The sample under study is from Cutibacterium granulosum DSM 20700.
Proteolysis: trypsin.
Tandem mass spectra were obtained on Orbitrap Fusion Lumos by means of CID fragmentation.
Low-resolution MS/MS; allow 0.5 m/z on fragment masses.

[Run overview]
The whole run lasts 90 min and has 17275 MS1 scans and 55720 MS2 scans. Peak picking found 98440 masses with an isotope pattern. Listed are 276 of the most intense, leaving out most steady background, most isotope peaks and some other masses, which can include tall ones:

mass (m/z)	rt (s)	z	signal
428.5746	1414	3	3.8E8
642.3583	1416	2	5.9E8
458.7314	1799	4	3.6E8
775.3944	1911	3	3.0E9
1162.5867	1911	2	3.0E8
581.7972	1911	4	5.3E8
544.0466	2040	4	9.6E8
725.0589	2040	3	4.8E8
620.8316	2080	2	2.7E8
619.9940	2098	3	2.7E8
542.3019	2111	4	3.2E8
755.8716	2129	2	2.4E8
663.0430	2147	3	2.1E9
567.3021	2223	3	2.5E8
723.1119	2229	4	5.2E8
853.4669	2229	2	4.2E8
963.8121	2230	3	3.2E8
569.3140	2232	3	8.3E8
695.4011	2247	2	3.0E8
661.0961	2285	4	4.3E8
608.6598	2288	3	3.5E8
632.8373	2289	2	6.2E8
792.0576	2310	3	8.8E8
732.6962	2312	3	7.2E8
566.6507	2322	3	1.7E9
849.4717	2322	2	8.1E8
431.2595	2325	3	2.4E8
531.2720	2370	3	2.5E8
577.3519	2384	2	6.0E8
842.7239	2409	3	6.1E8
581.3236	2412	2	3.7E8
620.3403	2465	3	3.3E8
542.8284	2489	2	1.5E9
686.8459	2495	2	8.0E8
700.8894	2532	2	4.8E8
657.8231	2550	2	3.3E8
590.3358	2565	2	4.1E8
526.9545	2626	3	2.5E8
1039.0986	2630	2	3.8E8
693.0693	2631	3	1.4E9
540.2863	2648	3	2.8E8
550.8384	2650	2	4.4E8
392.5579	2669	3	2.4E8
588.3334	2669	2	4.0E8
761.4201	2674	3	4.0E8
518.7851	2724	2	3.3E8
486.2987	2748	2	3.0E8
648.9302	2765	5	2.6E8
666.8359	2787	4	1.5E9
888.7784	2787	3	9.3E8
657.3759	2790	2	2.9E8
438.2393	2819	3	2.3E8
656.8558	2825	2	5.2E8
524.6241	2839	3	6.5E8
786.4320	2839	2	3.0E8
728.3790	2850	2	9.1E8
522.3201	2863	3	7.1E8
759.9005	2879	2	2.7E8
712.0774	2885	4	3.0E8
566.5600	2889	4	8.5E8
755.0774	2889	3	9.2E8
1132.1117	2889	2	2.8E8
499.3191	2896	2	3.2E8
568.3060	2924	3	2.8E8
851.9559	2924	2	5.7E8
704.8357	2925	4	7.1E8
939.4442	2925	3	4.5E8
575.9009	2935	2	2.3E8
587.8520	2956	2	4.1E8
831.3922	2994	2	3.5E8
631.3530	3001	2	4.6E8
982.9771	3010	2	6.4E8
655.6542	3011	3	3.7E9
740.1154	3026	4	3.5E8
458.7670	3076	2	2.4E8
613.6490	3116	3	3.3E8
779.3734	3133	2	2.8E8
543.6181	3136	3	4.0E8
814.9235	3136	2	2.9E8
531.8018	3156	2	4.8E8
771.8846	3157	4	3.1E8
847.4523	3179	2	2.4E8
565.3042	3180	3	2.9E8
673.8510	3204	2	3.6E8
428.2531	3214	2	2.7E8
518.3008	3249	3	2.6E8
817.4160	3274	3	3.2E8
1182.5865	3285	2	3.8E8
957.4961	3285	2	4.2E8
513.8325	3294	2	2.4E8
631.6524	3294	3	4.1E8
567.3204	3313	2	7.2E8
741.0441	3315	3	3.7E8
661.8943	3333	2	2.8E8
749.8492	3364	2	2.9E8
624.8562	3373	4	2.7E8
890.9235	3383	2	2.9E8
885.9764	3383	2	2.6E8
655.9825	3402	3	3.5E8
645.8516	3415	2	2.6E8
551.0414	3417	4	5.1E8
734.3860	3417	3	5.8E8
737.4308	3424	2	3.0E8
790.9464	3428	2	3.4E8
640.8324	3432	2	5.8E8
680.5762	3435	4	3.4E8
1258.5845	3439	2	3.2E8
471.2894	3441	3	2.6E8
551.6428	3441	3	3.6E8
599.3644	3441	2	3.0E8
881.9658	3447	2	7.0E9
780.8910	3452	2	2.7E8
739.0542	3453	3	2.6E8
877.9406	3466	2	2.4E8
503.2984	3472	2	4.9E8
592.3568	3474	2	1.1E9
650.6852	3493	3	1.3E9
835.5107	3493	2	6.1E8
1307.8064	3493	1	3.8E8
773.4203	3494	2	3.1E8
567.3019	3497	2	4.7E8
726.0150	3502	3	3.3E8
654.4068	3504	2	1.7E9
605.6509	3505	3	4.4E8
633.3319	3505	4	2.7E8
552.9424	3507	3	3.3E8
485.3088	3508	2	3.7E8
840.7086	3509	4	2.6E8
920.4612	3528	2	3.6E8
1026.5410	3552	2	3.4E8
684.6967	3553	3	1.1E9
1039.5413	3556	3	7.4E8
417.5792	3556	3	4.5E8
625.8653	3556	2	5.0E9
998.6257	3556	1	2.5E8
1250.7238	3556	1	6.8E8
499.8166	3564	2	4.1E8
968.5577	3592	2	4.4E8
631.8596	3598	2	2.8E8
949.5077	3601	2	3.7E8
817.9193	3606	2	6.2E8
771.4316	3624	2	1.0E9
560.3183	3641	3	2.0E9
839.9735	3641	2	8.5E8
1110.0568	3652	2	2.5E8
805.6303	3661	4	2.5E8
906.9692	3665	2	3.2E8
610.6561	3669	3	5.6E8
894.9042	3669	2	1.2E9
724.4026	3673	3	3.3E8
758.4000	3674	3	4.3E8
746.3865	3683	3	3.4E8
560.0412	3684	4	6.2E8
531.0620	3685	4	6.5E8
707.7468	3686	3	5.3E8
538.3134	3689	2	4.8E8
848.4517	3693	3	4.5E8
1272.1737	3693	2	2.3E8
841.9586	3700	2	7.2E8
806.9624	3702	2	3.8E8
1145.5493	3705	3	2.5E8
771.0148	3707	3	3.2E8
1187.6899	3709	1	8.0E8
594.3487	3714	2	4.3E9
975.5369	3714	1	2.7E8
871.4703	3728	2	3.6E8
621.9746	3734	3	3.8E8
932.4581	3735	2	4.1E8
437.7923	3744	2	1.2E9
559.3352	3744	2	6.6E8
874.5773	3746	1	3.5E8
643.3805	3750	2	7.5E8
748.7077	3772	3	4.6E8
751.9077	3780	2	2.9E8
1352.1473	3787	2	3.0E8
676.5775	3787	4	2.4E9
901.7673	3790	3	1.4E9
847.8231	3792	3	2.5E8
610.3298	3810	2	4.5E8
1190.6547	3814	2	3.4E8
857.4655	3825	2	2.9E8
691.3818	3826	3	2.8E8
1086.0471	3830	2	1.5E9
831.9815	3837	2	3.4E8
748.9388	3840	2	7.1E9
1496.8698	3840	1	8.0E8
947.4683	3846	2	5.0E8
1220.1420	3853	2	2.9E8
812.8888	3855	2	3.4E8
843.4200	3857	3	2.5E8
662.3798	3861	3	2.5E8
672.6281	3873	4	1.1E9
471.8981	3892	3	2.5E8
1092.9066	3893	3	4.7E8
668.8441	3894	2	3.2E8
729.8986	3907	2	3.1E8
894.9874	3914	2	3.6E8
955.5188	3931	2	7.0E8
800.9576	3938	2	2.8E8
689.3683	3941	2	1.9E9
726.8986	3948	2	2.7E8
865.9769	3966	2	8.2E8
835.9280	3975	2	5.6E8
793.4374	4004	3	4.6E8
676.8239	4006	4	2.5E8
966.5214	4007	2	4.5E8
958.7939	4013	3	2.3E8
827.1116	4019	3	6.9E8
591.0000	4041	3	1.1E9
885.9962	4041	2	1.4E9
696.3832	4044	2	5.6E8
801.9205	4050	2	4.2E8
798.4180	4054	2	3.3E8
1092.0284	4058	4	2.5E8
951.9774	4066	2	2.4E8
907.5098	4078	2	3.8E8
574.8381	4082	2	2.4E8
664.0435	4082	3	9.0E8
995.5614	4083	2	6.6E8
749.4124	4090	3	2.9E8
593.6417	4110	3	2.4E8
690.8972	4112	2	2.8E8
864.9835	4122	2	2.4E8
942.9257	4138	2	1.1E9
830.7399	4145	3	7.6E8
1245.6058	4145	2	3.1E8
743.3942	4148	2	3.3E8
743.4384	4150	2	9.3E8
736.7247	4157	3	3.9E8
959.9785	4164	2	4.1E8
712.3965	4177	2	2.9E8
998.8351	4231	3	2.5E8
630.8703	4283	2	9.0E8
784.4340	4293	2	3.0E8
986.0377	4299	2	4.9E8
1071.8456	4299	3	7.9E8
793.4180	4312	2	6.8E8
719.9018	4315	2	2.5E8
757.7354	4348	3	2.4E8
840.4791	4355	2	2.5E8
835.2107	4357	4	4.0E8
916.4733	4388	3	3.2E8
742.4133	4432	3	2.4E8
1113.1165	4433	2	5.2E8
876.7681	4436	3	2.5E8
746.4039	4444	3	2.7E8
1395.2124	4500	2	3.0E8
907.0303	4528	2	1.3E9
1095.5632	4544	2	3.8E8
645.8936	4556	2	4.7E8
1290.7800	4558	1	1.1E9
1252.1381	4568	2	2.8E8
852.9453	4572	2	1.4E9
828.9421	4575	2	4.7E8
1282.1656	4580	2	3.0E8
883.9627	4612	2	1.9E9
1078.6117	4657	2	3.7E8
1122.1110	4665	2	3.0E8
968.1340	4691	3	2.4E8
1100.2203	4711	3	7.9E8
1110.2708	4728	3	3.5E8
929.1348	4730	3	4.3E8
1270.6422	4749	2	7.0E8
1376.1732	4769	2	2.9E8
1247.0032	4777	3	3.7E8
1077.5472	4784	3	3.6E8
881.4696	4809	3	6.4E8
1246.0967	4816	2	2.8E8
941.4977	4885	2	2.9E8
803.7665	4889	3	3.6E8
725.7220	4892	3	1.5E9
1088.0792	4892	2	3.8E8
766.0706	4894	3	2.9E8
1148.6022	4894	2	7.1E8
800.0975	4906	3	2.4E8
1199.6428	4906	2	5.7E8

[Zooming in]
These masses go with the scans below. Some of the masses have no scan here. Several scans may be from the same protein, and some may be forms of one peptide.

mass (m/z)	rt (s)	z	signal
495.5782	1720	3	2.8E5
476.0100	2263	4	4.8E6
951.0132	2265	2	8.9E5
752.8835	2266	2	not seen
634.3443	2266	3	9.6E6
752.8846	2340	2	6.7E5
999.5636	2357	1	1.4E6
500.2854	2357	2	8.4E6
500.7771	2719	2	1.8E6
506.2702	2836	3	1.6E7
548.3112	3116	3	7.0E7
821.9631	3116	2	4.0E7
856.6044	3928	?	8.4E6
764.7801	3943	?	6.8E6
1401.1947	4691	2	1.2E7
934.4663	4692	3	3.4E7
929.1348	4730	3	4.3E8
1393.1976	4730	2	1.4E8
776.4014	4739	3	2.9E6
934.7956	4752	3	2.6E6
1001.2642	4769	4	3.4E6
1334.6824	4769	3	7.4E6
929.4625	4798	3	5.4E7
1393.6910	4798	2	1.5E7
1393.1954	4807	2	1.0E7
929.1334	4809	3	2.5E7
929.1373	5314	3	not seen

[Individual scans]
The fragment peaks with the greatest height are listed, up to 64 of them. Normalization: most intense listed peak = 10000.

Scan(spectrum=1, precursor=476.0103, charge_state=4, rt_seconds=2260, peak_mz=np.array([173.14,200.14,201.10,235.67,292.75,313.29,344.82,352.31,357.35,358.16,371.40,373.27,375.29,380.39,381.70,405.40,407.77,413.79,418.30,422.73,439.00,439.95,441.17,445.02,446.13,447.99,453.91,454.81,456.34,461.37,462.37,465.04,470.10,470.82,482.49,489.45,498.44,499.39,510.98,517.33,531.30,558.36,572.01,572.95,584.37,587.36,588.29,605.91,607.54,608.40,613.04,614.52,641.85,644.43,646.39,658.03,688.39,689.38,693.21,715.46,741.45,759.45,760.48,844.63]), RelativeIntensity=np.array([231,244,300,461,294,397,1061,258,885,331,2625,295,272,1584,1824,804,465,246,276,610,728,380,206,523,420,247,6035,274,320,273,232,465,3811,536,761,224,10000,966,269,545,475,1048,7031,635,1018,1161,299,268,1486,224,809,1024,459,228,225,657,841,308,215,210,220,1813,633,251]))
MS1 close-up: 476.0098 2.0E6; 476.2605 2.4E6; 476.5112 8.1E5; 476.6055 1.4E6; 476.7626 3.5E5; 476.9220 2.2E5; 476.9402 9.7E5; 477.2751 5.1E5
Fragment annotation: y3 = 375.29 | y5 = 517.33 | y10^2+ = 470.10 | y11^2+ = 498.44 | y12^2+ = 572.01 | y12^3+ = 381.70 | y13^2+ = 607.54 | y13^3+ = 405.40 | y14^2+ = 658.03 | b5 = 587.36 | b6 = 688.39 | b6^2+ = 344.82 | b7 = 759.45 | b7^2+ = 380.39 | b8^2+ = 453.91 | y3-H2O = 357.35 | b7-H2O = 741.45 | b5 isotope = 588.29 | b6 isotope = 689.38 | b7 isotope = 760.48
Plausible peptides: {"YRPAVTAFGGGHGLAASLR": "confident"}

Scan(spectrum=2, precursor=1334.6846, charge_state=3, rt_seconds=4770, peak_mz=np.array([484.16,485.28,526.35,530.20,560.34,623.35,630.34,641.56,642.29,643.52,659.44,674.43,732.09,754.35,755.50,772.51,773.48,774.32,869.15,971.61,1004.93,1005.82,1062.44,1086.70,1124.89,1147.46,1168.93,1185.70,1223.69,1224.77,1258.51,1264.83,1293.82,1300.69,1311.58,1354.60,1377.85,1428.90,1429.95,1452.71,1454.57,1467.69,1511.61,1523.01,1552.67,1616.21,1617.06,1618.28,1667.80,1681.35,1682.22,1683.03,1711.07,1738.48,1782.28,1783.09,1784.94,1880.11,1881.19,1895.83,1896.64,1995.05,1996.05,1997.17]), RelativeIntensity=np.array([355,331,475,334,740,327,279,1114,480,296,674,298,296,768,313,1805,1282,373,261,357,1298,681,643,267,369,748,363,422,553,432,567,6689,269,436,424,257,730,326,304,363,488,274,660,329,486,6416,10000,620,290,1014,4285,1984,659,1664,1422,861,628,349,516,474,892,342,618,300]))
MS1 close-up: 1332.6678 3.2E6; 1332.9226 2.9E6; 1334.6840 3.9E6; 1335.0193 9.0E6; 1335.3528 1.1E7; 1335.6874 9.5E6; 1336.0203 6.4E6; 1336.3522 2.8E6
Fragment annotation: y11 = 1168.93 | y13 = 1428.90 | y18^2+ = 1004.93 | y19^2+ = 1062.44 | y21^2+ = 1147.46 | y30^2+ = 1616.21 | y31^2+ = 1681.35 | y35^2+ = 1895.83 | b6 = 641.56 | b7 = 772.51 | b18 = 1880.11 | b19 = 1995.05 | b12-H2O = 1293.82 | y13 isotope = 1429.95
Plausible peptides: {"VLPMSLMPLDITAEVVGLDPNRPDEMYSLTGQSTIAK": "fairly confident"}

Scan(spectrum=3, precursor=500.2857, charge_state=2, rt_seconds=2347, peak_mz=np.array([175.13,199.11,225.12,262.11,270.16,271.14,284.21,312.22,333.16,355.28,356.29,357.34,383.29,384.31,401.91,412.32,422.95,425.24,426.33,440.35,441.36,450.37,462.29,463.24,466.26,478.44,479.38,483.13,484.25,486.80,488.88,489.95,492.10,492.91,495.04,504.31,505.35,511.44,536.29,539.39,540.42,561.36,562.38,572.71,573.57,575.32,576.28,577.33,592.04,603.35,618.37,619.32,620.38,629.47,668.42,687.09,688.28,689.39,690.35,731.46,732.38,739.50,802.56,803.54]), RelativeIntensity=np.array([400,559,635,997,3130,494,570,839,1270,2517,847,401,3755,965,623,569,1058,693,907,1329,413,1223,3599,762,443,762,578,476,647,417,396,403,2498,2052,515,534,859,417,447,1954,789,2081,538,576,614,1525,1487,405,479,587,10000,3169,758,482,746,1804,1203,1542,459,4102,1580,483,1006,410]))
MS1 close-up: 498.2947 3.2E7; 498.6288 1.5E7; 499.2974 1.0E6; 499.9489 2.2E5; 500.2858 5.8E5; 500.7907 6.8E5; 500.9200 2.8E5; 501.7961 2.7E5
Fragment annotation: y2 = 333.16 | y4 = 504.31 | y5 = 575.32 | b2 = 199.11 | b3 = 312.22 | b4 = 425.24 | a3 = 284.21
Plausible peptides: {"TPILAGNWK": "fairly confident"}

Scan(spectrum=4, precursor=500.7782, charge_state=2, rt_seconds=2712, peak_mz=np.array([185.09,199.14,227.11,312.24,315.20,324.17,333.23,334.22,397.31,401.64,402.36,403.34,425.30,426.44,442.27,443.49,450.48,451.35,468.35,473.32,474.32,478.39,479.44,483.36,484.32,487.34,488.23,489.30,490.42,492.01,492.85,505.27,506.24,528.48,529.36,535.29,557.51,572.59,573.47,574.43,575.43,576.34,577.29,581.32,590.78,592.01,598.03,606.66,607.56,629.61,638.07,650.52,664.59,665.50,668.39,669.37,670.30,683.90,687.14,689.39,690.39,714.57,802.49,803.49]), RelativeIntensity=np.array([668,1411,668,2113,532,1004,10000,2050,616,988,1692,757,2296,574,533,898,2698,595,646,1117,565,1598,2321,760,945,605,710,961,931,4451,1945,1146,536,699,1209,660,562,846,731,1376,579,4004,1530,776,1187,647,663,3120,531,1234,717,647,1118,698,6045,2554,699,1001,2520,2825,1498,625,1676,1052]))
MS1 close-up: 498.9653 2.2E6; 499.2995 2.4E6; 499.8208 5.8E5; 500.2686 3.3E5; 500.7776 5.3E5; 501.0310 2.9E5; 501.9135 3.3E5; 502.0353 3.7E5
Compared with scan 3, the neutral mass is about 0.99 Da heavier. Recurring here: that scan's b2, b3, b4 and y2.
Fragment annotation: y2 = 333.23 | y4 = 505.27 | y5 = 576.34 | y6 = 689.39 | y7 = 802.49 | y8^2+ = 450.48 | b2 = 199.14 | b3 = 312.24 | b4 = 425.30 | b7 = 668.39 | y2-H2O = 315.20 | y4-NH3 = 488.23 | b5-H2O = 478.39 | b6-H2O = 535.29 | b7-H2O = 650.52 | a4 = 397.31 | a5 = 468.35 | precursor-H2O^2+ = 492.01 | b4 isotope = 426.44 | y5 isotope = 577.29 | b7 isotope = 669.37 | y6 isotope = 690.39 | y7 isotope = 803.49
Plausible peptides: {"TPILAGN(+0.98)WK": "confident"}

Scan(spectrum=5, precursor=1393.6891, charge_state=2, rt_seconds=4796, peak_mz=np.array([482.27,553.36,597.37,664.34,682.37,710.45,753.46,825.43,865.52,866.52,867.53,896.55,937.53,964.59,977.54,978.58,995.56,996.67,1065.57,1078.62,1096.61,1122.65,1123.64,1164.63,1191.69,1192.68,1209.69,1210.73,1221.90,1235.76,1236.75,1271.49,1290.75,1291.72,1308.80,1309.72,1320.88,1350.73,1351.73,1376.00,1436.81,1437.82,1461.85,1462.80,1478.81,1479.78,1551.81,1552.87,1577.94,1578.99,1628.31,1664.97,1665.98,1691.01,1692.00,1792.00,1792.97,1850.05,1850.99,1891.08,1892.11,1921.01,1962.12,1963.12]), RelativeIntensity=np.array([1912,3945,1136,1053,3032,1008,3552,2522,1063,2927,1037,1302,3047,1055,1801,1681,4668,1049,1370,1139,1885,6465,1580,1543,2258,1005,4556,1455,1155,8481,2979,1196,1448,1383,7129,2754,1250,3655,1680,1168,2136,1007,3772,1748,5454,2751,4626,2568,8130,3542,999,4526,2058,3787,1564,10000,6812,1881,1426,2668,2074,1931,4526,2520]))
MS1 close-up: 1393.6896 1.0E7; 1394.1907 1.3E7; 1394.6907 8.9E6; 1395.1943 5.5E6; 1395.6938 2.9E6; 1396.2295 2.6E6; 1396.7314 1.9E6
Fragment annotation: y4 = 482.27 | y5 = 553.36 | y6 = 682.37 | y7 = 753.46 | y8 = 866.52 | y9 = 937.53 | y10 = 1065.57 | y11 = 1122.65 | y12 = 1235.76 | y13 = 1350.73 | y14 = 1478.81 | y15 = 1577.94 | y16 = 1691.01 | y17 = 1792.00 | y18 = 1891.08 | y19 = 1962.12 | y23^2+ = 1221.90 | y24^2+ = 1271.49 | b5 = 597.37 | b6 = 710.45 | b7 = 825.43 | b9 = 995.56 | b10 = 1096.61 | b11 = 1209.69 | b12 = 1308.80 | b13 = 1436.81 | b14 = 1551.81 | b15 = 1664.97 | b17 = 1850.05 | b18 = 1921.01 | b25^2+ = 1320.88 | y6-H2O = 664.34 | b9-H2O = 977.54 | b10-H2O = 1078.62 | b11-H2O = 1191.69 | b12-H2O = 1290.75 | b8 or y17^2+ = 896.55 | y8 isotope = 867.53 | b9 isotope = 996.67 | y11 isotope = 1123.64 | b11 isotope = 1210.73 | y12 isotope = 1236.75 | b12 isotope = 1309.72 | y13 isotope = 1351.73 | b13 isotope = 1437.82 | y14 isotope = 1479.78 | b14 isotope = 1552.87 | y15 isotope = 1578.99 | b15 isotope = 1665.98 | y16 isotope = 1692.00 | y17 isotope = 1792.97 | b17 isotope = 1850.99 | y18 isotope = 1892.11 | y19 isotope = 1963.12
Plausible peptides: {"MNVN(+0.98)HLDAVTLVQDLGQALAEAGYDK": "tentative", "MN(+0.98)VNHLDAVTLVQDLGQALAEAGYDK": "doubtful"}
The peaks do not settle the modification site.

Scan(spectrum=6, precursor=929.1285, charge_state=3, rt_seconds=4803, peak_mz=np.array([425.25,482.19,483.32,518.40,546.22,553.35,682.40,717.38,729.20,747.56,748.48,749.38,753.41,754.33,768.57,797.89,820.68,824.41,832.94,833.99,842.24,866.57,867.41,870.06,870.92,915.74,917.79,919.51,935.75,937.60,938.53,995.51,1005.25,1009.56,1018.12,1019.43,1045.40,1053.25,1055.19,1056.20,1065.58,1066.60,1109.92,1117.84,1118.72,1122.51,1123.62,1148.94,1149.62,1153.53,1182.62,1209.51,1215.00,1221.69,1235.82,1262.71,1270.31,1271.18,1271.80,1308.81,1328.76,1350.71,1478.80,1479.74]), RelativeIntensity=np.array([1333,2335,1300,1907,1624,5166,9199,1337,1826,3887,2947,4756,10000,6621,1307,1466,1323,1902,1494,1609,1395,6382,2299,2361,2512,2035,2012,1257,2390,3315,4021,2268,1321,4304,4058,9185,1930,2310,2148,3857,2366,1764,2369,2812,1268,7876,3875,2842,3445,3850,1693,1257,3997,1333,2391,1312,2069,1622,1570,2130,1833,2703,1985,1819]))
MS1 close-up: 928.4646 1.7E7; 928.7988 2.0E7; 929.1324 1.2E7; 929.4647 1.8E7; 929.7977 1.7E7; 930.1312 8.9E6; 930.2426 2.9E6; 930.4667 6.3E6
Fragment annotation: y3 = 425.25 | y4 = 482.19 | y5 = 553.35 | y6 = 682.40 | y7 = 753.41 | y8 = 866.57 | y9 = 937.60 | y10 = 1065.58 | y11 = 1122.51 | y12 = 1235.82 | y13 = 1350.71 | y14 = 1478.80 | b7 = 824.41 | b24^2+ = 1262.71 | y9-H2O = 919.51 | y8 isotope = 867.41 | y10 isotope = 1066.60 | y11 isotope = 1123.62 | y14 isotope = 1479.74
Plausible peptides: {"MNVNHLDAVTLVQDLGQALAEAGYDK": "fairly confident"}

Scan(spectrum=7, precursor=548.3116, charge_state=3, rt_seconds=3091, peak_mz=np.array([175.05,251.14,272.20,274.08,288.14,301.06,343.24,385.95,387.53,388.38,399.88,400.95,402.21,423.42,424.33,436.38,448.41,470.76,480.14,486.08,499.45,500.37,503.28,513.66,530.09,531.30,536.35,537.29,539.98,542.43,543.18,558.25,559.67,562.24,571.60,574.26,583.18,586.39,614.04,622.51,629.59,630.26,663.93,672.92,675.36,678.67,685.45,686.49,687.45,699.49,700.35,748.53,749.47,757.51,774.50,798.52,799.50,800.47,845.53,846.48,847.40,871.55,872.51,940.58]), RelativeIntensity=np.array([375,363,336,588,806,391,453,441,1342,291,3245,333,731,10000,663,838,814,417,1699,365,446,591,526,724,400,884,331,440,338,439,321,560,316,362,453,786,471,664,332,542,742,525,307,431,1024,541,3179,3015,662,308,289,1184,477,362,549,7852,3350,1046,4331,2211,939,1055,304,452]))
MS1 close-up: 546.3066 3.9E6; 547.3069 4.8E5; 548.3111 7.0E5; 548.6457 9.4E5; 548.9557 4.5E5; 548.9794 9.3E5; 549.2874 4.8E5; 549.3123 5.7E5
Fragment annotation: y2 = 288.14 | y6 = 748.53 | y7 = 845.53 | y7^2+ = 423.42 | y8^2+ = 480.14 | b6 = 586.39 | b7 = 685.45 | b7^2+ = 343.24 | b8 = 798.52 | b8^2+ = 399.88 | b9^2+ = 448.41 | y6 isotope = 749.47 | b8 isotope = 799.50 | y7 isotope = 846.48
Plausible peptides: {"SKAEAVVIPPFTDIR": "confident"}

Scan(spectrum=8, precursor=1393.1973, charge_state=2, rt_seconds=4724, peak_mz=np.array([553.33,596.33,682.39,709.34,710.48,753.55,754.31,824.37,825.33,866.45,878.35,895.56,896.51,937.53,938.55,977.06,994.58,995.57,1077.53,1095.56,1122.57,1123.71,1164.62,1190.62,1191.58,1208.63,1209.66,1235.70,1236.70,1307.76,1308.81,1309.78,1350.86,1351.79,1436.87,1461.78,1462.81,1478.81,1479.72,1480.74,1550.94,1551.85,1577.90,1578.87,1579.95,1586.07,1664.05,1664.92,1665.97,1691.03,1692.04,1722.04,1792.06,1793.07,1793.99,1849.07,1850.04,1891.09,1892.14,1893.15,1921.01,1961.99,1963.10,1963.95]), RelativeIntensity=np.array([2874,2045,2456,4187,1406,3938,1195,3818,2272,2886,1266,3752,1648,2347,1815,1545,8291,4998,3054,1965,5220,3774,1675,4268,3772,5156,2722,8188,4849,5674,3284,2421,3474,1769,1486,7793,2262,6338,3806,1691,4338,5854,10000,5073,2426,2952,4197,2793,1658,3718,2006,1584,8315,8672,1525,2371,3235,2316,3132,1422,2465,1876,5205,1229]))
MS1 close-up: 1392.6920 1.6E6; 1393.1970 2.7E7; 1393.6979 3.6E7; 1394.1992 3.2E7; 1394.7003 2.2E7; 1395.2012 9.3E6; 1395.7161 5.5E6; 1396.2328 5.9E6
Same neutral mass as scan 6, at another charge. The peaks in common include scan 6's y6, y7, y8, y9, y11, y12, y13 and y14.
Fragment annotation: y5 = 553.33 | y6 = 682.39 | y7 = 753.55 | y8 = 866.45 | y9 = 937.53 | y11 = 1122.57 | y12 = 1235.70 | y13 = 1350.86 | y14 = 1478.81 | y15 = 1577.90 | y16 = 1691.03 | y17 = 1792.06 | y18 = 1891.09 | y19 = 1961.99 | b5 = 596.33 | b6 = 709.34 | b7 = 824.37 | b8 = 895.56 | b9 = 994.58 | b10 = 1095.56 | b11 = 1208.63 | b12 = 1307.76 | b14 = 1550.94 | b15 = 1664.05 | b17 = 1849.07 | b8-NH3 = 878.35 | b10-H2O = 1077.53 | b11-H2O = 1190.62 | b6 isotope = 710.48 | b7 isotope = 825.33 | b8 isotope = 896.51 | b9 isotope = 995.57 | y11 isotope = 1123.71 | b11-H2O isotope = 1191.58 | b11 isotope = 1209.66 | y12 isotope = 1236.70 | b12 isotope = 1308.81 | y13 isotope = 1351.79 | y14 isotope = 1479.72 | y15 isotope = 1578.87 | b15 isotope = 1664.92 | y16 isotope = 1692.04 | y17 isotope = 1793.07 | b17 isotope = 1850.04
Plausible peptides: {"MNVNHLDAVTLVQDLGQALAEAGYDK": "confident"}

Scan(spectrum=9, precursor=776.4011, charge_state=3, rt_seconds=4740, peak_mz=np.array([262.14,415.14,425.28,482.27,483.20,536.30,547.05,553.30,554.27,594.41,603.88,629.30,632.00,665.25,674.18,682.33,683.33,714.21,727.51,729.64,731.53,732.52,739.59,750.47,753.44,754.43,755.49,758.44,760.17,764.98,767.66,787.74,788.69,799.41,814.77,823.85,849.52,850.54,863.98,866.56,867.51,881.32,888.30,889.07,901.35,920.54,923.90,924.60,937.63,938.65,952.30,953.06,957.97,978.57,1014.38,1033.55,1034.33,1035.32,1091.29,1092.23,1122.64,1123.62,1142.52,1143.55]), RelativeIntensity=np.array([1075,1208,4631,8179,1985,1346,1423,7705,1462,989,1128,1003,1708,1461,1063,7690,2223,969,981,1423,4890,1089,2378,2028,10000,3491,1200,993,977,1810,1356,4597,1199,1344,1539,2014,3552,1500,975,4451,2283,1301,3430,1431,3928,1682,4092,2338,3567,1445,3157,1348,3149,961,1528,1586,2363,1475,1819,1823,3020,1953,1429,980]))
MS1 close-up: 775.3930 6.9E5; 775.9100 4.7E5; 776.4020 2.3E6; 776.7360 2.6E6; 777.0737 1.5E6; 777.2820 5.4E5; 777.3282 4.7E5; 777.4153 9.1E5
Relative to scan 6, the neutral mass is about 458.18 Da lighter. Recurring here: scan 6's y3, y4, y5, y6, y7, y8, y9 and y11. Moved by the same mass, divided by the ion's charge: that scan's b24^2+ to 1033.55 (b20^2+ here).
Fragment annotation: y2 = 262.14 | y3 = 425.28 | y4 = 482.27 | y5 = 553.30 | y6 = 682.33 | y7 = 753.44 | y8 = 866.56 | y9 = 937.63 | y11 = 1122.64 | b5 = 536.30 | b7 = 750.47 | b8 = 849.52 | b10^2+ = 547.05 | b12^2+ = 632.00 | b14^2+ = 731.53 | b16^2+ = 823.85 | b17^2+ = 888.30 | b18^2+ = 923.90 | b19^2+ = 952.30 | b20^2+ = 1033.55 | b21^2+ = 1091.29 | y9-NH3 = 920.54 | b11-H2O^2+ = 594.41 | y4 isotope = 483.20 | y5 isotope = 554.27 | y6 isotope = 683.33 | y7 isotope = 754.43 | b8 isotope = 850.54 | y8 isotope = 867.51 | y9 isotope = 938.65 | y11 isotope = 1123.62
Plausible peptides: {"HLDAVTLVQDLGQALAEAGYDK": "confident"}

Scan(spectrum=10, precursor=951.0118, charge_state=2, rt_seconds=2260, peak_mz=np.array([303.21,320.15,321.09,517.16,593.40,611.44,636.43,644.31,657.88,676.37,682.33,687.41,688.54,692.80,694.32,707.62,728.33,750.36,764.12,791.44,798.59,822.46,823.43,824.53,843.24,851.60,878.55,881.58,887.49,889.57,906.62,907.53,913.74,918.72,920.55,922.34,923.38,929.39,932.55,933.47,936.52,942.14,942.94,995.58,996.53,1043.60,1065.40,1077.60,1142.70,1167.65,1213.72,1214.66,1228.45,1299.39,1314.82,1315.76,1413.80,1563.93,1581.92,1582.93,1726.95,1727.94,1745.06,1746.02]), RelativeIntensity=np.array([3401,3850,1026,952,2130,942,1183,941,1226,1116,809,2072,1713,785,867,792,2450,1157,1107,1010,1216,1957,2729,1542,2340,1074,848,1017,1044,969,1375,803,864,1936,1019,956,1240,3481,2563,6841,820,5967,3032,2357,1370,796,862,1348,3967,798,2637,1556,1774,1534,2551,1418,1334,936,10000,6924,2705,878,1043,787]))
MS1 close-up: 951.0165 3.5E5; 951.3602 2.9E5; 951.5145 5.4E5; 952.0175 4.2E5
Fragment annotation: y7 = 687.41 | y8 = 824.53 | y9 = 881.58 | y11 = 995.58 | y12 = 1142.70 | y13 = 1213.72 | y14 = 1314.82 | y14^2+ = 657.88 | y15 = 1413.80 | y15^2+ = 707.62 | y17 = 1581.92 | y17^2+ = 791.44 | b2 = 320.15 | b8 = 906.62 | b11 = 1077.60 | b13^2+ = 636.43 | b14^2+ = 692.80 | b16^2+ = 764.12 | b18 = 1726.95 | y10-H2O = 920.55 | y17-H2O = 1563.93 | b2-NH3 = 303.21 | b8-NH3 = 889.57 | a8 = 878.55 | precursor-H2O^2+ = 942.14 | b8 isotope = 907.53 | y11 isotope = 996.53 | y14 isotope = 1315.76 | y17 isotope = 1582.93 | b18 isotope = 1727.94
Plausible peptides: {"YRPAVTAFGGGHGLAASLR": "confident"}

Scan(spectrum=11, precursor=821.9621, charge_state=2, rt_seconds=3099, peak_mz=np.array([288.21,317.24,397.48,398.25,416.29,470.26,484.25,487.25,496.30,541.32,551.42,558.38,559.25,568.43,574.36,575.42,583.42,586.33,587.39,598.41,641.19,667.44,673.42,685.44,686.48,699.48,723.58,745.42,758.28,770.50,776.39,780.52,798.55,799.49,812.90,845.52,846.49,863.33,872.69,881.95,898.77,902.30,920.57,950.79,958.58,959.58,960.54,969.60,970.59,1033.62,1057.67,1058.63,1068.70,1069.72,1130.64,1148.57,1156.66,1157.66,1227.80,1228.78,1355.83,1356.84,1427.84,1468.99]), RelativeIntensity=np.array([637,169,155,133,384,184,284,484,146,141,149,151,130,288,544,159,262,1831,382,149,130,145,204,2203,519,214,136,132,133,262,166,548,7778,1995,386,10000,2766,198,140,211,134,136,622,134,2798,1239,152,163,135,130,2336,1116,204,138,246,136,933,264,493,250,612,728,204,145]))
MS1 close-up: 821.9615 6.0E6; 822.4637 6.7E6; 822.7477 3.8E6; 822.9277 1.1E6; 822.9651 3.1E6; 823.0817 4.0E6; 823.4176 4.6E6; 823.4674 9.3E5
The same neutral mass as scan 7, in a different charge state and at about the same time. Recurring here: that scan's b6, b7, b8, y2 and y7.
Fragment annotation: y2 = 288.21 | y7 = 845.52 | y8 = 958.58 | y9 = 1057.67 | y10 = 1156.66 | y11 = 1227.80 | y12 = 1356.84 | y13 = 1427.84 | b4 = 416.29 | b6 = 586.33 | b7 = 685.44 | b8 = 798.55 | b13 = 1355.83 | b6-H2O = 568.43 | b8-H2O = 780.52 | a8 = 770.50 | b6 isotope = 587.39 | b7 isotope = 686.48 | b8 isotope = 799.49 | y7 isotope = 846.49 | y8 isotope = 959.58 | y9 isotope = 1058.63 | y10 isotope = 1157.66 | y11 isotope = 1228.78
Plausible peptides: {"SKAEAVVIPPFTDIR": "confident"}

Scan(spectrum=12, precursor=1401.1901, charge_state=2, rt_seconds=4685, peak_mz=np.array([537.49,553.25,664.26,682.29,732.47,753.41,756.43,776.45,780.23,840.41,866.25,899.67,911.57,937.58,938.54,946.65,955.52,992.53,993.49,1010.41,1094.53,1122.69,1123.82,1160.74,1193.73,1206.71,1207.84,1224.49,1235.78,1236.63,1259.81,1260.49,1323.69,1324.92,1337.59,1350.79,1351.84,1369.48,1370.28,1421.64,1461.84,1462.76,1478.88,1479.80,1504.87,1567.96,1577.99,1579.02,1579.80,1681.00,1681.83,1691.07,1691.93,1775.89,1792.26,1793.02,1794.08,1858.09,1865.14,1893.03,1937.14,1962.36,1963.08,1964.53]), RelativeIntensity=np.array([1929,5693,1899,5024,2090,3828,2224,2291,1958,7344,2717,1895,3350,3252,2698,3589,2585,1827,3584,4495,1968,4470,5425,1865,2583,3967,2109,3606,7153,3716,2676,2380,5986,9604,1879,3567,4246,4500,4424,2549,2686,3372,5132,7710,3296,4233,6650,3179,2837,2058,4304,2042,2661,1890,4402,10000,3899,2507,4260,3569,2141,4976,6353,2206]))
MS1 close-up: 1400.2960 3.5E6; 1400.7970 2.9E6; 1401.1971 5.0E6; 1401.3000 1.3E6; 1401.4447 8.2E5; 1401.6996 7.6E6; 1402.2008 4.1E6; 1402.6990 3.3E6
Relative to scan 8, this peptide measures about 15.99 Da heavier. The peaks in common include scan 8's y11, y12, y13, y14, y15, y16, y17 and y19. Shifted by that mass: scan 8's b7 to 840.41, b8 to 911.57, b9 to 1010.41, b11 to 1224.49, b12 to 1323.69.
Fragment annotation: y5 = 553.25 | y6 = 682.29 | y7 = 753.41 | y9 = 937.58 | y11 = 1122.69 | y12 = 1235.78 | y13 = 1350.79 | y14 = 1478.88 | y15 = 1577.99 | y16 = 1691.07 | y17 = 1792.26 | y19 = 1962.36 | b7 = 840.41 | b8 = 911.57 | b9 = 1010.41 | b11 = 1224.49 | b12 = 1323.69 | b17 = 1865.14 | b22^2+ = 1160.74 | y14-NH3 = 1461.84 | b9-H2O = 992.53 | b9-NH3 = 993.49 | b10-NH3 = 1094.53 | b11-H2O = 1206.71 | y12 isotope = 1236.63 | y15 isotope = 1579.02 | y16 isotope = 1691.93
Plausible peptides: {"M(+15.99)NVNHLDAVTLVQDLGQALAEAGYDK": "confident"}

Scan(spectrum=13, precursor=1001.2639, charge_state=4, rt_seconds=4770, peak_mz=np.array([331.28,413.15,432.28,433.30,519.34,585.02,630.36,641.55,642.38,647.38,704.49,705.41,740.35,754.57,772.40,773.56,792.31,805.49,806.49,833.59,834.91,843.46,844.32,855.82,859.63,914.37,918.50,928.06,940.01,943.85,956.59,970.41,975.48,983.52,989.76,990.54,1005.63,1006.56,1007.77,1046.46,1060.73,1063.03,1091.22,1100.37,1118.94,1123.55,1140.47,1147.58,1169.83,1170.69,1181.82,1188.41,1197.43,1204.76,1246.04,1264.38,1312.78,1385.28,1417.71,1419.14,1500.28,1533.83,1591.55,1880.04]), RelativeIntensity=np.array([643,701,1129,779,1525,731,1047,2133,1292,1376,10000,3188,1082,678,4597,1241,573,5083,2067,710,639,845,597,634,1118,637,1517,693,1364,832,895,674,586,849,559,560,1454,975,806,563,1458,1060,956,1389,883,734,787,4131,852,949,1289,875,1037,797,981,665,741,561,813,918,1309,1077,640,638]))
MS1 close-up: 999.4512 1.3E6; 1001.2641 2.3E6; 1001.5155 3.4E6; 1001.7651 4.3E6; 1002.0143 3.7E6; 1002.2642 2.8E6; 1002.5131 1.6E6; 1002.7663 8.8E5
Fragment annotation: y3 = 331.28 | y4 = 432.28 | y5 = 519.34 | y6 = 647.38 | y7 = 704.49 | y8 = 805.49 | y9 = 918.50 | y10 = 1005.63 | y11^2+ = 585.02 | y20^2+ = 1118.94 | y23^2+ = 1246.04 | b7 = 772.40 | b18 = 1880.04 | b20^2+ = 1046.46 | b22^2+ = 1181.82 | b26^2+ = 1417.71 | y6-NH3 = 630.36 | b7-H2O = 754.57 | b28-H2O^2+ = 1533.83 | y7 isotope = 705.41 | b7 isotope = 773.56 | y8 isotope = 806.49 | y10 isotope = 1006.56
Plausible peptides: {"VLPMSLMPLDITAEVVGLDPNRPDEMYSLTGQSTIAK": "confident"}

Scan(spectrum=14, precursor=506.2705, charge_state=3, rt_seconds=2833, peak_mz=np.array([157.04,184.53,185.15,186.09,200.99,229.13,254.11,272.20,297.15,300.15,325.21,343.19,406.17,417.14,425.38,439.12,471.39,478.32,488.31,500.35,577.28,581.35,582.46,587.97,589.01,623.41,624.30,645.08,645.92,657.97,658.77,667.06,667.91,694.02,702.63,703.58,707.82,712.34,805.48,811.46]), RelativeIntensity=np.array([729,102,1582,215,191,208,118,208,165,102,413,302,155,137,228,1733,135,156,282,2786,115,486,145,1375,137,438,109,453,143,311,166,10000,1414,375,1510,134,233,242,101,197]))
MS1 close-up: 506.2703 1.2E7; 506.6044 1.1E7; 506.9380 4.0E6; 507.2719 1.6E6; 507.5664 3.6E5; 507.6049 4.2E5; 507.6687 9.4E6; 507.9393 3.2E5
Fragment annotation: y3 = 425.38 | y5 = 581.35 | y6 = 712.34 | y7 = 811.46 | y10^2+ = 587.97 | y11^2+ = 623.41 | y12^2+ = 667.06 | y13^2+ = 702.63 | b2 = 185.15 | b3 = 272.20 | b4 = 343.19 | y12-H2O^2+ = 657.97 | y12-H2O^3+ = 439.12 | b4-H2O = 325.21 | precursor-H2O^3+ = 500.35 | y5 isotope = 582.46
Plausible peptides: {"LASAYAEVMGVHIR": "confident"}

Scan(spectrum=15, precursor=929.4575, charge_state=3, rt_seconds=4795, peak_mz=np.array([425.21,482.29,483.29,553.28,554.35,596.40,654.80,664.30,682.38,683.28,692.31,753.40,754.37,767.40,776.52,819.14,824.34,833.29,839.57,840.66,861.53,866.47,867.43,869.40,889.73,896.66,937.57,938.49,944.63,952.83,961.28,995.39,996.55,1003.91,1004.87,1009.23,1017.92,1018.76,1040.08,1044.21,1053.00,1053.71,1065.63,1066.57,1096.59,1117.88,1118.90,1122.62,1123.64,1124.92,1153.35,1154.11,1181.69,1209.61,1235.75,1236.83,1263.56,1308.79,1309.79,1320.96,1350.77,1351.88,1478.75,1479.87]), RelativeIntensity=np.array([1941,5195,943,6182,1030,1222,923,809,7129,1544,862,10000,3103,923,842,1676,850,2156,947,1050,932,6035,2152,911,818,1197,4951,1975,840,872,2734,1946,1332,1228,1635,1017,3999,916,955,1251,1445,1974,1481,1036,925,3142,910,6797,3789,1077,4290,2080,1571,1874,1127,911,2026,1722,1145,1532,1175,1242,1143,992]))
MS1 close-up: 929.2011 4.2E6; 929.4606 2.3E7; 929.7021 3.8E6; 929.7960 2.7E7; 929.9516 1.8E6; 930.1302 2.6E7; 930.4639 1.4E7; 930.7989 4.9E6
Fragment annotation: y3 = 425.21 | y4 = 482.29 | y5 = 553.28 | y6 = 682.38 | y7 = 753.40 | y8 = 866.47 | y9 = 937.57 | y10 = 1065.63 | y11 = 1122.62 | y12 = 1235.75 | y13 = 1350.77 | y14 = 1478.75 | y17^2+ = 896.66 | b9 = 995.39 | b10 = 1096.59 | b11 = 1209.61 | b12 = 1308.79 | b12^2+ = 654.80 | b15^2+ = 833.29 | b16^2+ = 861.53 | b18^2+ = 961.28 | b19^2+ = 1017.92 | b20^2+ = 1053.00 | b21^2+ = 1117.88 | b22^2+ = 1153.35 | b25^2+ = 1320.96 | y6-H2O = 664.30 | b6-H2O = 692.31 | b14-H2O^2+ = 767.40 | b20-H2O^2+ = 1044.21 | b14^2+ or y22^3+ = 776.52 | b23^2+ or a11 = 1181.69 | y4 isotope = 483.29 | y5 isotope = 554.35 | y6 isotope = 683.28 | y7 isotope = 754.37 | y8 isotope = 867.43 | y9 isotope = 938.49 | b9 isotope = 996.55 | y10 isotope = 1066.57 | y11 isotope = 1123.64 | y12 isotope = 1236.83 | b12 isotope = 1309.79 | y13 isotope = 1351.88 | y14 isotope = 1479.87
Plausible peptides: {"MN(+0.98)VNHLDAVTLVQDLGQALAEAGYDK": "tentative", "MNVN(+0.98)HLDAVTLVQDLGQALAEAGYDK": "doubtful"}
The peaks do not settle the modification site.

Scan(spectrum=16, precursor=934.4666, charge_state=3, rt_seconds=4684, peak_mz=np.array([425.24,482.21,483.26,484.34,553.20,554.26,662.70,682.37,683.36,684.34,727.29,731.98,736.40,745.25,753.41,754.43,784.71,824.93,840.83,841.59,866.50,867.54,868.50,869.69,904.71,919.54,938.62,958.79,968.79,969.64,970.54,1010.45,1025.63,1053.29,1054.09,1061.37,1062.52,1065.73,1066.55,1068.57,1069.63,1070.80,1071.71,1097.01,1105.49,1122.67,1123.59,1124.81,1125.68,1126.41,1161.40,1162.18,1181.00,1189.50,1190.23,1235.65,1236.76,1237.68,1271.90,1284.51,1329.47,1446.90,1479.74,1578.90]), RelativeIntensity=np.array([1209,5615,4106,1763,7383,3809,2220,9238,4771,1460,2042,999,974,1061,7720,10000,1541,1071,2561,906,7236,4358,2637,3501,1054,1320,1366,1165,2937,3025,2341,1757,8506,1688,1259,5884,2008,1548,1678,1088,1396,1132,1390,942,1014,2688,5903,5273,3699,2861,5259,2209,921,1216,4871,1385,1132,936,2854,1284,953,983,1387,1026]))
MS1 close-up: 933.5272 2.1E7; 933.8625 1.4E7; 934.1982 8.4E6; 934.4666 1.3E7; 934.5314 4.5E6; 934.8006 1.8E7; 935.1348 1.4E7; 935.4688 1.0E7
Same neutral mass as scan 12, at another charge and at about the same time. Shared peaks include that scan's b9, y5, y6, y7, y11 and y12.
Fragment annotation: y3 = 425.24 | y4 = 482.21 | y5 = 553.20 | y6 = 682.37 | y7 = 753.41 | y8 = 866.50 | y10 = 1065.73 | y11 = 1122.67 | y12 = 1235.65 | b9 = 1010.45 | b12^2+ = 662.70 | b15^2+ = 840.83 | b18^2+ = 968.79 | b23^2+ = 1189.50 | y7-NH3 = 736.40 | y9-H2O = 919.54 | y11-NH3 = 1105.49 | y6 isotope = 683.36 | y8 isotope = 867.54 | y12 isotope = 1236.76
Plausible peptides: {"M(+15.99)NVNHLDAVTLVQDLGQALAEAGYDK": "fairly confident"}

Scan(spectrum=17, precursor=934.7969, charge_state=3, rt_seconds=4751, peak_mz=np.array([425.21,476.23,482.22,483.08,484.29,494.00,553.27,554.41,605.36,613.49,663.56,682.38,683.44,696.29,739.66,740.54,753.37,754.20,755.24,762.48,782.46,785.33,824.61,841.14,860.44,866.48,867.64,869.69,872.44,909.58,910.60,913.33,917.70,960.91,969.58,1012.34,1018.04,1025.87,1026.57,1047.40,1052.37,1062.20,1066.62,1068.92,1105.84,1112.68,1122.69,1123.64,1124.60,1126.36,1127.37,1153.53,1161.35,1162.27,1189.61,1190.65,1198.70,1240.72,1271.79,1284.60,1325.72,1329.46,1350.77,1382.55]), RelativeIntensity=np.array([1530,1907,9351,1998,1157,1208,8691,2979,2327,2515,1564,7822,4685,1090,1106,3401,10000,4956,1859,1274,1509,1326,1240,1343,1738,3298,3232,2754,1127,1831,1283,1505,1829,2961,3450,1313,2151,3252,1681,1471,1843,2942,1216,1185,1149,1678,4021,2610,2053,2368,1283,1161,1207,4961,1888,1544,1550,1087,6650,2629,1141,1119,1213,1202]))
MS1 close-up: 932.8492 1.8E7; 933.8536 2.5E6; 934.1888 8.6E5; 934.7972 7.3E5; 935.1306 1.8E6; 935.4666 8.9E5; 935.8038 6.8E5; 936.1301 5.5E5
Fragment annotation: y3 = 425.21 | y4 = 482.22 | y5 = 553.27 | y6 = 682.38 | y7 = 753.37 | y8 = 866.48 | y11 = 1122.69 | y13 = 1350.77 | b4 = 476.23 | b10 = 1112.68 | b11^2+ = 613.49 | b15^2+ = 841.14 | b16^2+ = 869.69 | b19^2+ = 1025.87 | b22^2+ = 1161.35 | b23^2+ = 1189.61 | b16-H2O^2+ = 860.44 | y4 isotope = 483.08 | y5 isotope = 554.41 | y7 isotope = 754.20 | y11 isotope = 1123.64
Plausible peptides: {"M(+15.99)N(+0.98)VNHLDAVTLVQDLGQALAEAGYDK": "tentative", "M(+15.99)NVN(+0.98)HLDAVTLVQDLGQALAEAGYDK": "tentative"}
The peaks do not settle the modification site.

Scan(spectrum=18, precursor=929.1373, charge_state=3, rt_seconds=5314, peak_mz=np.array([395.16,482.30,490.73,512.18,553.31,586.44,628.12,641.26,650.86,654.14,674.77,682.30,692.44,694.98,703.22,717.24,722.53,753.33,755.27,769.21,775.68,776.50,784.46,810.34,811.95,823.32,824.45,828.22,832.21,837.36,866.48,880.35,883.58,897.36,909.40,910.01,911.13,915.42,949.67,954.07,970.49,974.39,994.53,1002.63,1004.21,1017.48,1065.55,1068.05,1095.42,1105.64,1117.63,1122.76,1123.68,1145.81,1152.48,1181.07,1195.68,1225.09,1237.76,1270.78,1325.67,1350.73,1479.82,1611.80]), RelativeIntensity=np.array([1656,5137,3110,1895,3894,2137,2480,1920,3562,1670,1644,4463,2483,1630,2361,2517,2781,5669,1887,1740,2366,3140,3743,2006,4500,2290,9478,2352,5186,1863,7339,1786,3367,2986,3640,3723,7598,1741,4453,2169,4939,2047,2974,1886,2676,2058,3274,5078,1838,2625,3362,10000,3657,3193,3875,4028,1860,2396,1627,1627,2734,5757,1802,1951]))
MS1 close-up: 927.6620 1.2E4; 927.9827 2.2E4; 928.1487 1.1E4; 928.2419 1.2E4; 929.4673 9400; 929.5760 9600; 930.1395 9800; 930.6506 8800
Same neutral mass as scan 8, at another charge, but 10 min later. Shared peaks include scan 8's b7, b9, y5, y6, y7, y8, y11 and y13.
Fragment annotation: y4 = 482.30 | y5 = 553.31 | y6 = 682.30 | y7 = 753.33 | y8 = 866.48 | y10 = 1065.55 | y11 = 1122.76 | y13 = 1350.73 | y24^2+ = 1270.78 | b7 = 824.45 | b9 = 994.53 | b19^2+ = 1017.48 | b22^2+ = 1152.48 | b23^2+ = 1181.07 | y11-NH3 = 1105.64 | b6-NH3 = 692.44 | y21^2+ or b10 = 1095.42 | y11 isotope = 1123.68
Plausible peptides: {"MNVNHLDAVTLVQDLGQALAEAGYDK": "confident"}

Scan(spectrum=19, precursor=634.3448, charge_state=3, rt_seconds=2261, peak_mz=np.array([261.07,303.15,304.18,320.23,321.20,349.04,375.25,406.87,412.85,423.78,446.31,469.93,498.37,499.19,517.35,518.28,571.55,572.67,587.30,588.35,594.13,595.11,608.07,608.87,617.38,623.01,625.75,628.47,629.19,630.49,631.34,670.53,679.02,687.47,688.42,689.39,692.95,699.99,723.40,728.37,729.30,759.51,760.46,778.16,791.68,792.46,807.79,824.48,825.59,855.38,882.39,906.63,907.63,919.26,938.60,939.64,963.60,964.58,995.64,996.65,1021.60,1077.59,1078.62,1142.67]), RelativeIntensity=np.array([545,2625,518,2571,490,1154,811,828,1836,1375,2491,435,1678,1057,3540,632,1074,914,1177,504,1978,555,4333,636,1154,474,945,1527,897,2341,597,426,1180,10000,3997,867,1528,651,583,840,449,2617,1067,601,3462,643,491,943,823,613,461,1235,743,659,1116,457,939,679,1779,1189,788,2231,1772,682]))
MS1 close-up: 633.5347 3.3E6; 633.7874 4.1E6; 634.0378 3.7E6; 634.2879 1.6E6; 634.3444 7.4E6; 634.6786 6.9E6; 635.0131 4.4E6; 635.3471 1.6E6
Same neutral mass as scan 1, at another charge and at about the same time. Recurring here: scan 1's b5, b7, y3, y5, y10^2+ and y11^2+.
Fragment annotation: y3 = 375.25 | y4 = 446.31 | y5 = 517.35 | y6 = 630.49 | y7 = 687.47 | y8 = 824.48 | y8^2+ = 412.85 | y10 = 938.60 | y10^2+ = 469.93 | y11 = 995.64 | y11^2+ = 498.37 | y12 = 1142.67 | y17^2+ = 791.68 | b2 = 320.23 | b5 = 587.30 | b7 = 759.51 | b8 = 906.63 | b9 = 963.60 | b11 = 1077.59 | b12^2+ = 608.07 | b14^2+ = 692.95 | b15^2+ = 728.37 | b2-NH3 = 303.15 | precursor-H2O^3+ = 628.47 | y5 isotope = 518.28 | b5 isotope = 588.35 | y6 isotope = 631.34 | b7 isotope = 760.46 | b8 isotope = 907.63 | y10 isotope = 939.64 | b9 isotope = 964.58 | y11 isotope = 996.65 | b11 isotope = 1078.62
Plausible peptides: {"YRPAVTAFGGGHGLAASLR": "confident"}

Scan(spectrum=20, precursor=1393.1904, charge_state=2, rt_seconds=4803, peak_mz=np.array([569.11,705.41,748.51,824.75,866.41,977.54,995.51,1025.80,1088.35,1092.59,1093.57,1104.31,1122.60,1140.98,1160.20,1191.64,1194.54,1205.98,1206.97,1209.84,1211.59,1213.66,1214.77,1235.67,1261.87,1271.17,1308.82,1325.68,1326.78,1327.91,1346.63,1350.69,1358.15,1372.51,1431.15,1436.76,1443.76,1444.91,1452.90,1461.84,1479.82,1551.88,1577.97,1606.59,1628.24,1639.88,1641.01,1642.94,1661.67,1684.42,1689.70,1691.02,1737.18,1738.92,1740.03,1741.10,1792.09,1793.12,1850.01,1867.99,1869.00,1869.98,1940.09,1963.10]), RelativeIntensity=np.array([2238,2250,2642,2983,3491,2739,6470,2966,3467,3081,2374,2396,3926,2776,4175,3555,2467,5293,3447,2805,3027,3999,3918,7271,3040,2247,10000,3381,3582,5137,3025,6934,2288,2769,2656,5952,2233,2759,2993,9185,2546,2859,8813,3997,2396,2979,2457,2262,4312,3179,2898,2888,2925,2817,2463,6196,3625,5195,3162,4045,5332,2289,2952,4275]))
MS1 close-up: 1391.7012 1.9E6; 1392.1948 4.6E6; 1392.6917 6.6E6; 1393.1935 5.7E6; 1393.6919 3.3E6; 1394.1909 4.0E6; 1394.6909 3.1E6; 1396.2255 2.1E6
Same neutral mass as scan 6, at another charge and at about the same time. Recurring here: scan 6's y8, y11, y12 and y13.
Fragment annotation: y8 = 866.41 | y11 = 1122.60 | y12 = 1235.67 | y13 = 1350.69 | y15 = 1577.97 | y16 = 1691.02 | y17 = 1792.09 | y25^2+ = 1327.91 | b9-NH3 = 977.54 | b11-NH3 = 1191.64
Plausible peptides: {"MNVNHLDAVTLVQDLGQALAEAGYDK": "fairly confident"}

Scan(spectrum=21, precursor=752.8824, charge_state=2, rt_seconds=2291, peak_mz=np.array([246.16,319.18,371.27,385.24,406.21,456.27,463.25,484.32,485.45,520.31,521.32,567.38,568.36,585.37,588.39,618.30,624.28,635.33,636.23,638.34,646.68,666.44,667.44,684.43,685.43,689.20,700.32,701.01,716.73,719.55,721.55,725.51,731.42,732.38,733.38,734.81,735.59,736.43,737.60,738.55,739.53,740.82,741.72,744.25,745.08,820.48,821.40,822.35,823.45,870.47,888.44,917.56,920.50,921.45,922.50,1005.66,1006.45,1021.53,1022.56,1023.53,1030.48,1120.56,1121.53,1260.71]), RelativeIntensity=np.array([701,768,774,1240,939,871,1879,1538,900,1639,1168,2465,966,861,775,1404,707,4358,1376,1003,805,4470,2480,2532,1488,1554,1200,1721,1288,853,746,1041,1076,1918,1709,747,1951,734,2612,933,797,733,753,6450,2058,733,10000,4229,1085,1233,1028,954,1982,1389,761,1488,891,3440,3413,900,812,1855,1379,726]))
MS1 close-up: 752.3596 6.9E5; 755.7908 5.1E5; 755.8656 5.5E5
Fragment annotation: y3 = 319.18 | y4 = 406.21 | y5 = 463.25 | y6 = 520.31 | y7 = 635.33 | y9 = 821.40 | y10 = 920.50 | y11 = 1021.53 | y12 = 1120.56 | b4 = 385.24 | b5 = 484.32 | b6 = 585.37 | b7 = 684.43 | b9 = 870.47 | y7-NH3 = 618.30 | y8-H2O = 732.38 | b6-H2O = 567.38 | b7-H2O = 666.44 | b8-H2O = 737.60 | a5 = 456.27 | precursor-H2O^2+ = 744.25 | b6-H2O isotope = 568.36 | y7 isotope = 636.23 | b7-H2O isotope = 667.44 | b7 isotope = 685.43 | b8-H2O isotope = 738.55 | y9 isotope = 822.35 | y10 isotope = 921.45 | y12 isotope = 1121.53
Plausible peptides: {"ITAVVTVADN(+0.98)GGSSGR": "fairly confident"}

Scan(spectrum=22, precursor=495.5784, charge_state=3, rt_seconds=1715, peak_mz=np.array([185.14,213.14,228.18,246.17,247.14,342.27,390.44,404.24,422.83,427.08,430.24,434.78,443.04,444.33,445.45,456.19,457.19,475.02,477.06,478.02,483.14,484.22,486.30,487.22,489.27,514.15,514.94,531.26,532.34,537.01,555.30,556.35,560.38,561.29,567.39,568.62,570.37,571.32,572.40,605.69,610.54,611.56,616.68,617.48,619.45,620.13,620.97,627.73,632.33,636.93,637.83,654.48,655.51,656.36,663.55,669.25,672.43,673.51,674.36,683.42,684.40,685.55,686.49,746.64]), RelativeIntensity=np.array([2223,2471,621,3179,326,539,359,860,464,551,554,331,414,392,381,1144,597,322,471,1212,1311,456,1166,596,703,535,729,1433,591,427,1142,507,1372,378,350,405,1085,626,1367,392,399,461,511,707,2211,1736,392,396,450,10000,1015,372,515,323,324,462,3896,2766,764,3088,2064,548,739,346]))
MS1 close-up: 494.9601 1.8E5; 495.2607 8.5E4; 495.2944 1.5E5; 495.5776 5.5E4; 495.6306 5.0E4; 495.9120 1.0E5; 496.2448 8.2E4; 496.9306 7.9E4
Fragment annotation: y2 = 246.17 | y11^2+ = 572.40 | y12^2+ = 636.93 | b2 = 213.14 | b3 = 342.27 | b12^2+ = 620.13 | a2 = 185.14
Plausible peptides: {"IVEADLAMHDGSAR": "confident"}

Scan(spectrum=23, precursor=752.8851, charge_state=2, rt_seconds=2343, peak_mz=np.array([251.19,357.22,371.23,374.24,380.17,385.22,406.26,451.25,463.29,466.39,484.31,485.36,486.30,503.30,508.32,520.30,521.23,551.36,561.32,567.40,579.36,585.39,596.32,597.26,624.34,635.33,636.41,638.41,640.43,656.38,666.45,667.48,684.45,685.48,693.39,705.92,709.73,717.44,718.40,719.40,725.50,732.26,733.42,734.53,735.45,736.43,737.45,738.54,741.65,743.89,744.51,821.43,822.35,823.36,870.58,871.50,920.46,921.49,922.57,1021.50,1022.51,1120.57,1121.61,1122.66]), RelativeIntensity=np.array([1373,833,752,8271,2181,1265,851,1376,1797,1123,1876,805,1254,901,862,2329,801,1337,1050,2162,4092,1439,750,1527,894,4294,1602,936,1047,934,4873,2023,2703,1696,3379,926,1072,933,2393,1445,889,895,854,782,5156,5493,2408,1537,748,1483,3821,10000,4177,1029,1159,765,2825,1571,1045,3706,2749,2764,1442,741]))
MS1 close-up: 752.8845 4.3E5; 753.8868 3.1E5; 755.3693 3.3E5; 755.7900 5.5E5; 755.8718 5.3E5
Same precursor as scan 21. The peaks in common include that scan's y4, y5, y6, y7, y9, y10, y11 and y12.
Fragment annotation: y4 = 406.26 | y5 = 463.29 | y6 = 520.30 | y7 = 635.33 | y9 = 821.43 | y10 = 920.46 | y11 = 1021.50 | y12 = 1120.57 | b4 = 385.22 | b5 = 484.31 | b6 = 585.39 | b7 = 684.45 | b9 = 870.58 | y6-NH3 = 503.30 | b5-H2O = 466.39 | b6-H2O = 567.40 | b7-H2O = 666.45 | a4 = 357.22 | a7 = 656.38 | precursor-H2O^2+ = 743.89 | b5 isotope = 485.36 | y6 isotope = 521.23 | y7 isotope = 636.41 | b7-H2O isotope = 667.48 | y9 isotope = 822.35 | b9 isotope = 871.50 | y10 isotope = 921.49 | y11 isotope = 1022.51 | y12 isotope = 1121.61
Plausible peptides: {"ITAVVTVADN(+0.98)GGSSGR": "fairly confident"}

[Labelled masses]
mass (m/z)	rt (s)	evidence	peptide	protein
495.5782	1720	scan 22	IVEADLAMHDGSAR	Putative gluconeogenesis factor (A0A9X5LWC3)
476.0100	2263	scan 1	YRPAVTAFGGGHGLAASLR	Putative gluconeogenesis factor (A0A9X5LWC3)
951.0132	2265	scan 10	YRPAVTAFGGGHGLAASLR	Putative gluconeogenesis factor (A0A9X5LWC3)
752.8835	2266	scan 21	ITAVVTVADN(+0.98)GGSSGR	Putative gluconeogenesis factor (A0A9X5LWC3)
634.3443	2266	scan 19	YRPAVTAFGGGHGLAASLR	Putative gluconeogenesis factor (A0A9X5LWC3)
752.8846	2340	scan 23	ITAVVTVADN(+0.98)GGSSGR	Putative gluconeogenesis factor (A0A9X5LWC3)
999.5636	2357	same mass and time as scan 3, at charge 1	TPILAGNWK	tpiA
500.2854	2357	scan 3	TPILAGNWK	tpiA
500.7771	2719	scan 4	TPILAGN(+0.98)WK	tpiA
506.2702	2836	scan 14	LASAYAEVMGVHIR	Putative gluconeogenesis factor (A0A9X5LWC3)
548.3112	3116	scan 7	SKAEAVVIPPFTDIR	tpiA
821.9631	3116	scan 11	SKAEAVVIPPFTDIR	tpiA
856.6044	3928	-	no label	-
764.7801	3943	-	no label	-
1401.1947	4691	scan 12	M(+15.99)NVNHLDAVTLVQDLGQALAEAGYDK	tpiA
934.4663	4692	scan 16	M(+15.99)NVNHLDAVTLVQDLGQALAEAGYDK	tpiA
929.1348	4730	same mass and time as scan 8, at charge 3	MNVNHLDAVTLVQDLGQALAEAGYDK	tpiA
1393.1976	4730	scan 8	MNVNHLDAVTLVQDLGQALAEAGYDK	tpiA
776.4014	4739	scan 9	HLDAVTLVQDLGQALAEAGYDK	tpiA
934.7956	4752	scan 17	M(+15.99)N(+0.98)VNHLDAVTLVQDLGQALAEAGYDK (site uncertain)	tpiA
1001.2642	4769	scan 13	VLPMSLMPLDITAEVVGLDPNRPDEMYSLTGQSTIAK	Putative gluconeogenesis factor (A0A9X5LWC3)
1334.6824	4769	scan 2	VLPMSLMPLDITAEVVGLDPNRPDEMYSLTGQSTIAK	Putative gluconeogenesis factor (A0A9X5LWC3)
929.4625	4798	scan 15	MN(+0.98)VNHLDAVTLVQDLGQALAEAGYDK (only a guess)	tpiA, if the peptide is right
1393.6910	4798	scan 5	MNVN(+0.98)HLDAVTLVQDLGQALAEAGYDK (site uncertain)	tpiA
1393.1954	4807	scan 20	MNVNHLDAVTLVQDLGQALAEAGYDK	tpiA
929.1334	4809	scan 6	MNVNHLDAVTLVQDLGQALAEAGYDK	tpiA
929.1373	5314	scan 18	MNVNHLDAVTLVQDLGQALAEAGYDK	tpiA

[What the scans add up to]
- Scans 1, 2, 10, 13, 14, 19, 21, 22 and 23: 5 peptides of Putative gluconeogenesis factor (L860_02090, A0A9X5LWC3). These scans cover residues 2-20, 29-44, 125-161, 283-296 and 302-315 of its 315 residues.
- Scans 3, 4, 5, 6, 7, 8, 9, 11, 12, 16, 17, 18 and 20: 4 peptides of Triosephosphate isomerase (tpiA, U1GGV1). These scans cover residues 4-53 of its 259 residues. Scan 15 may belong here too.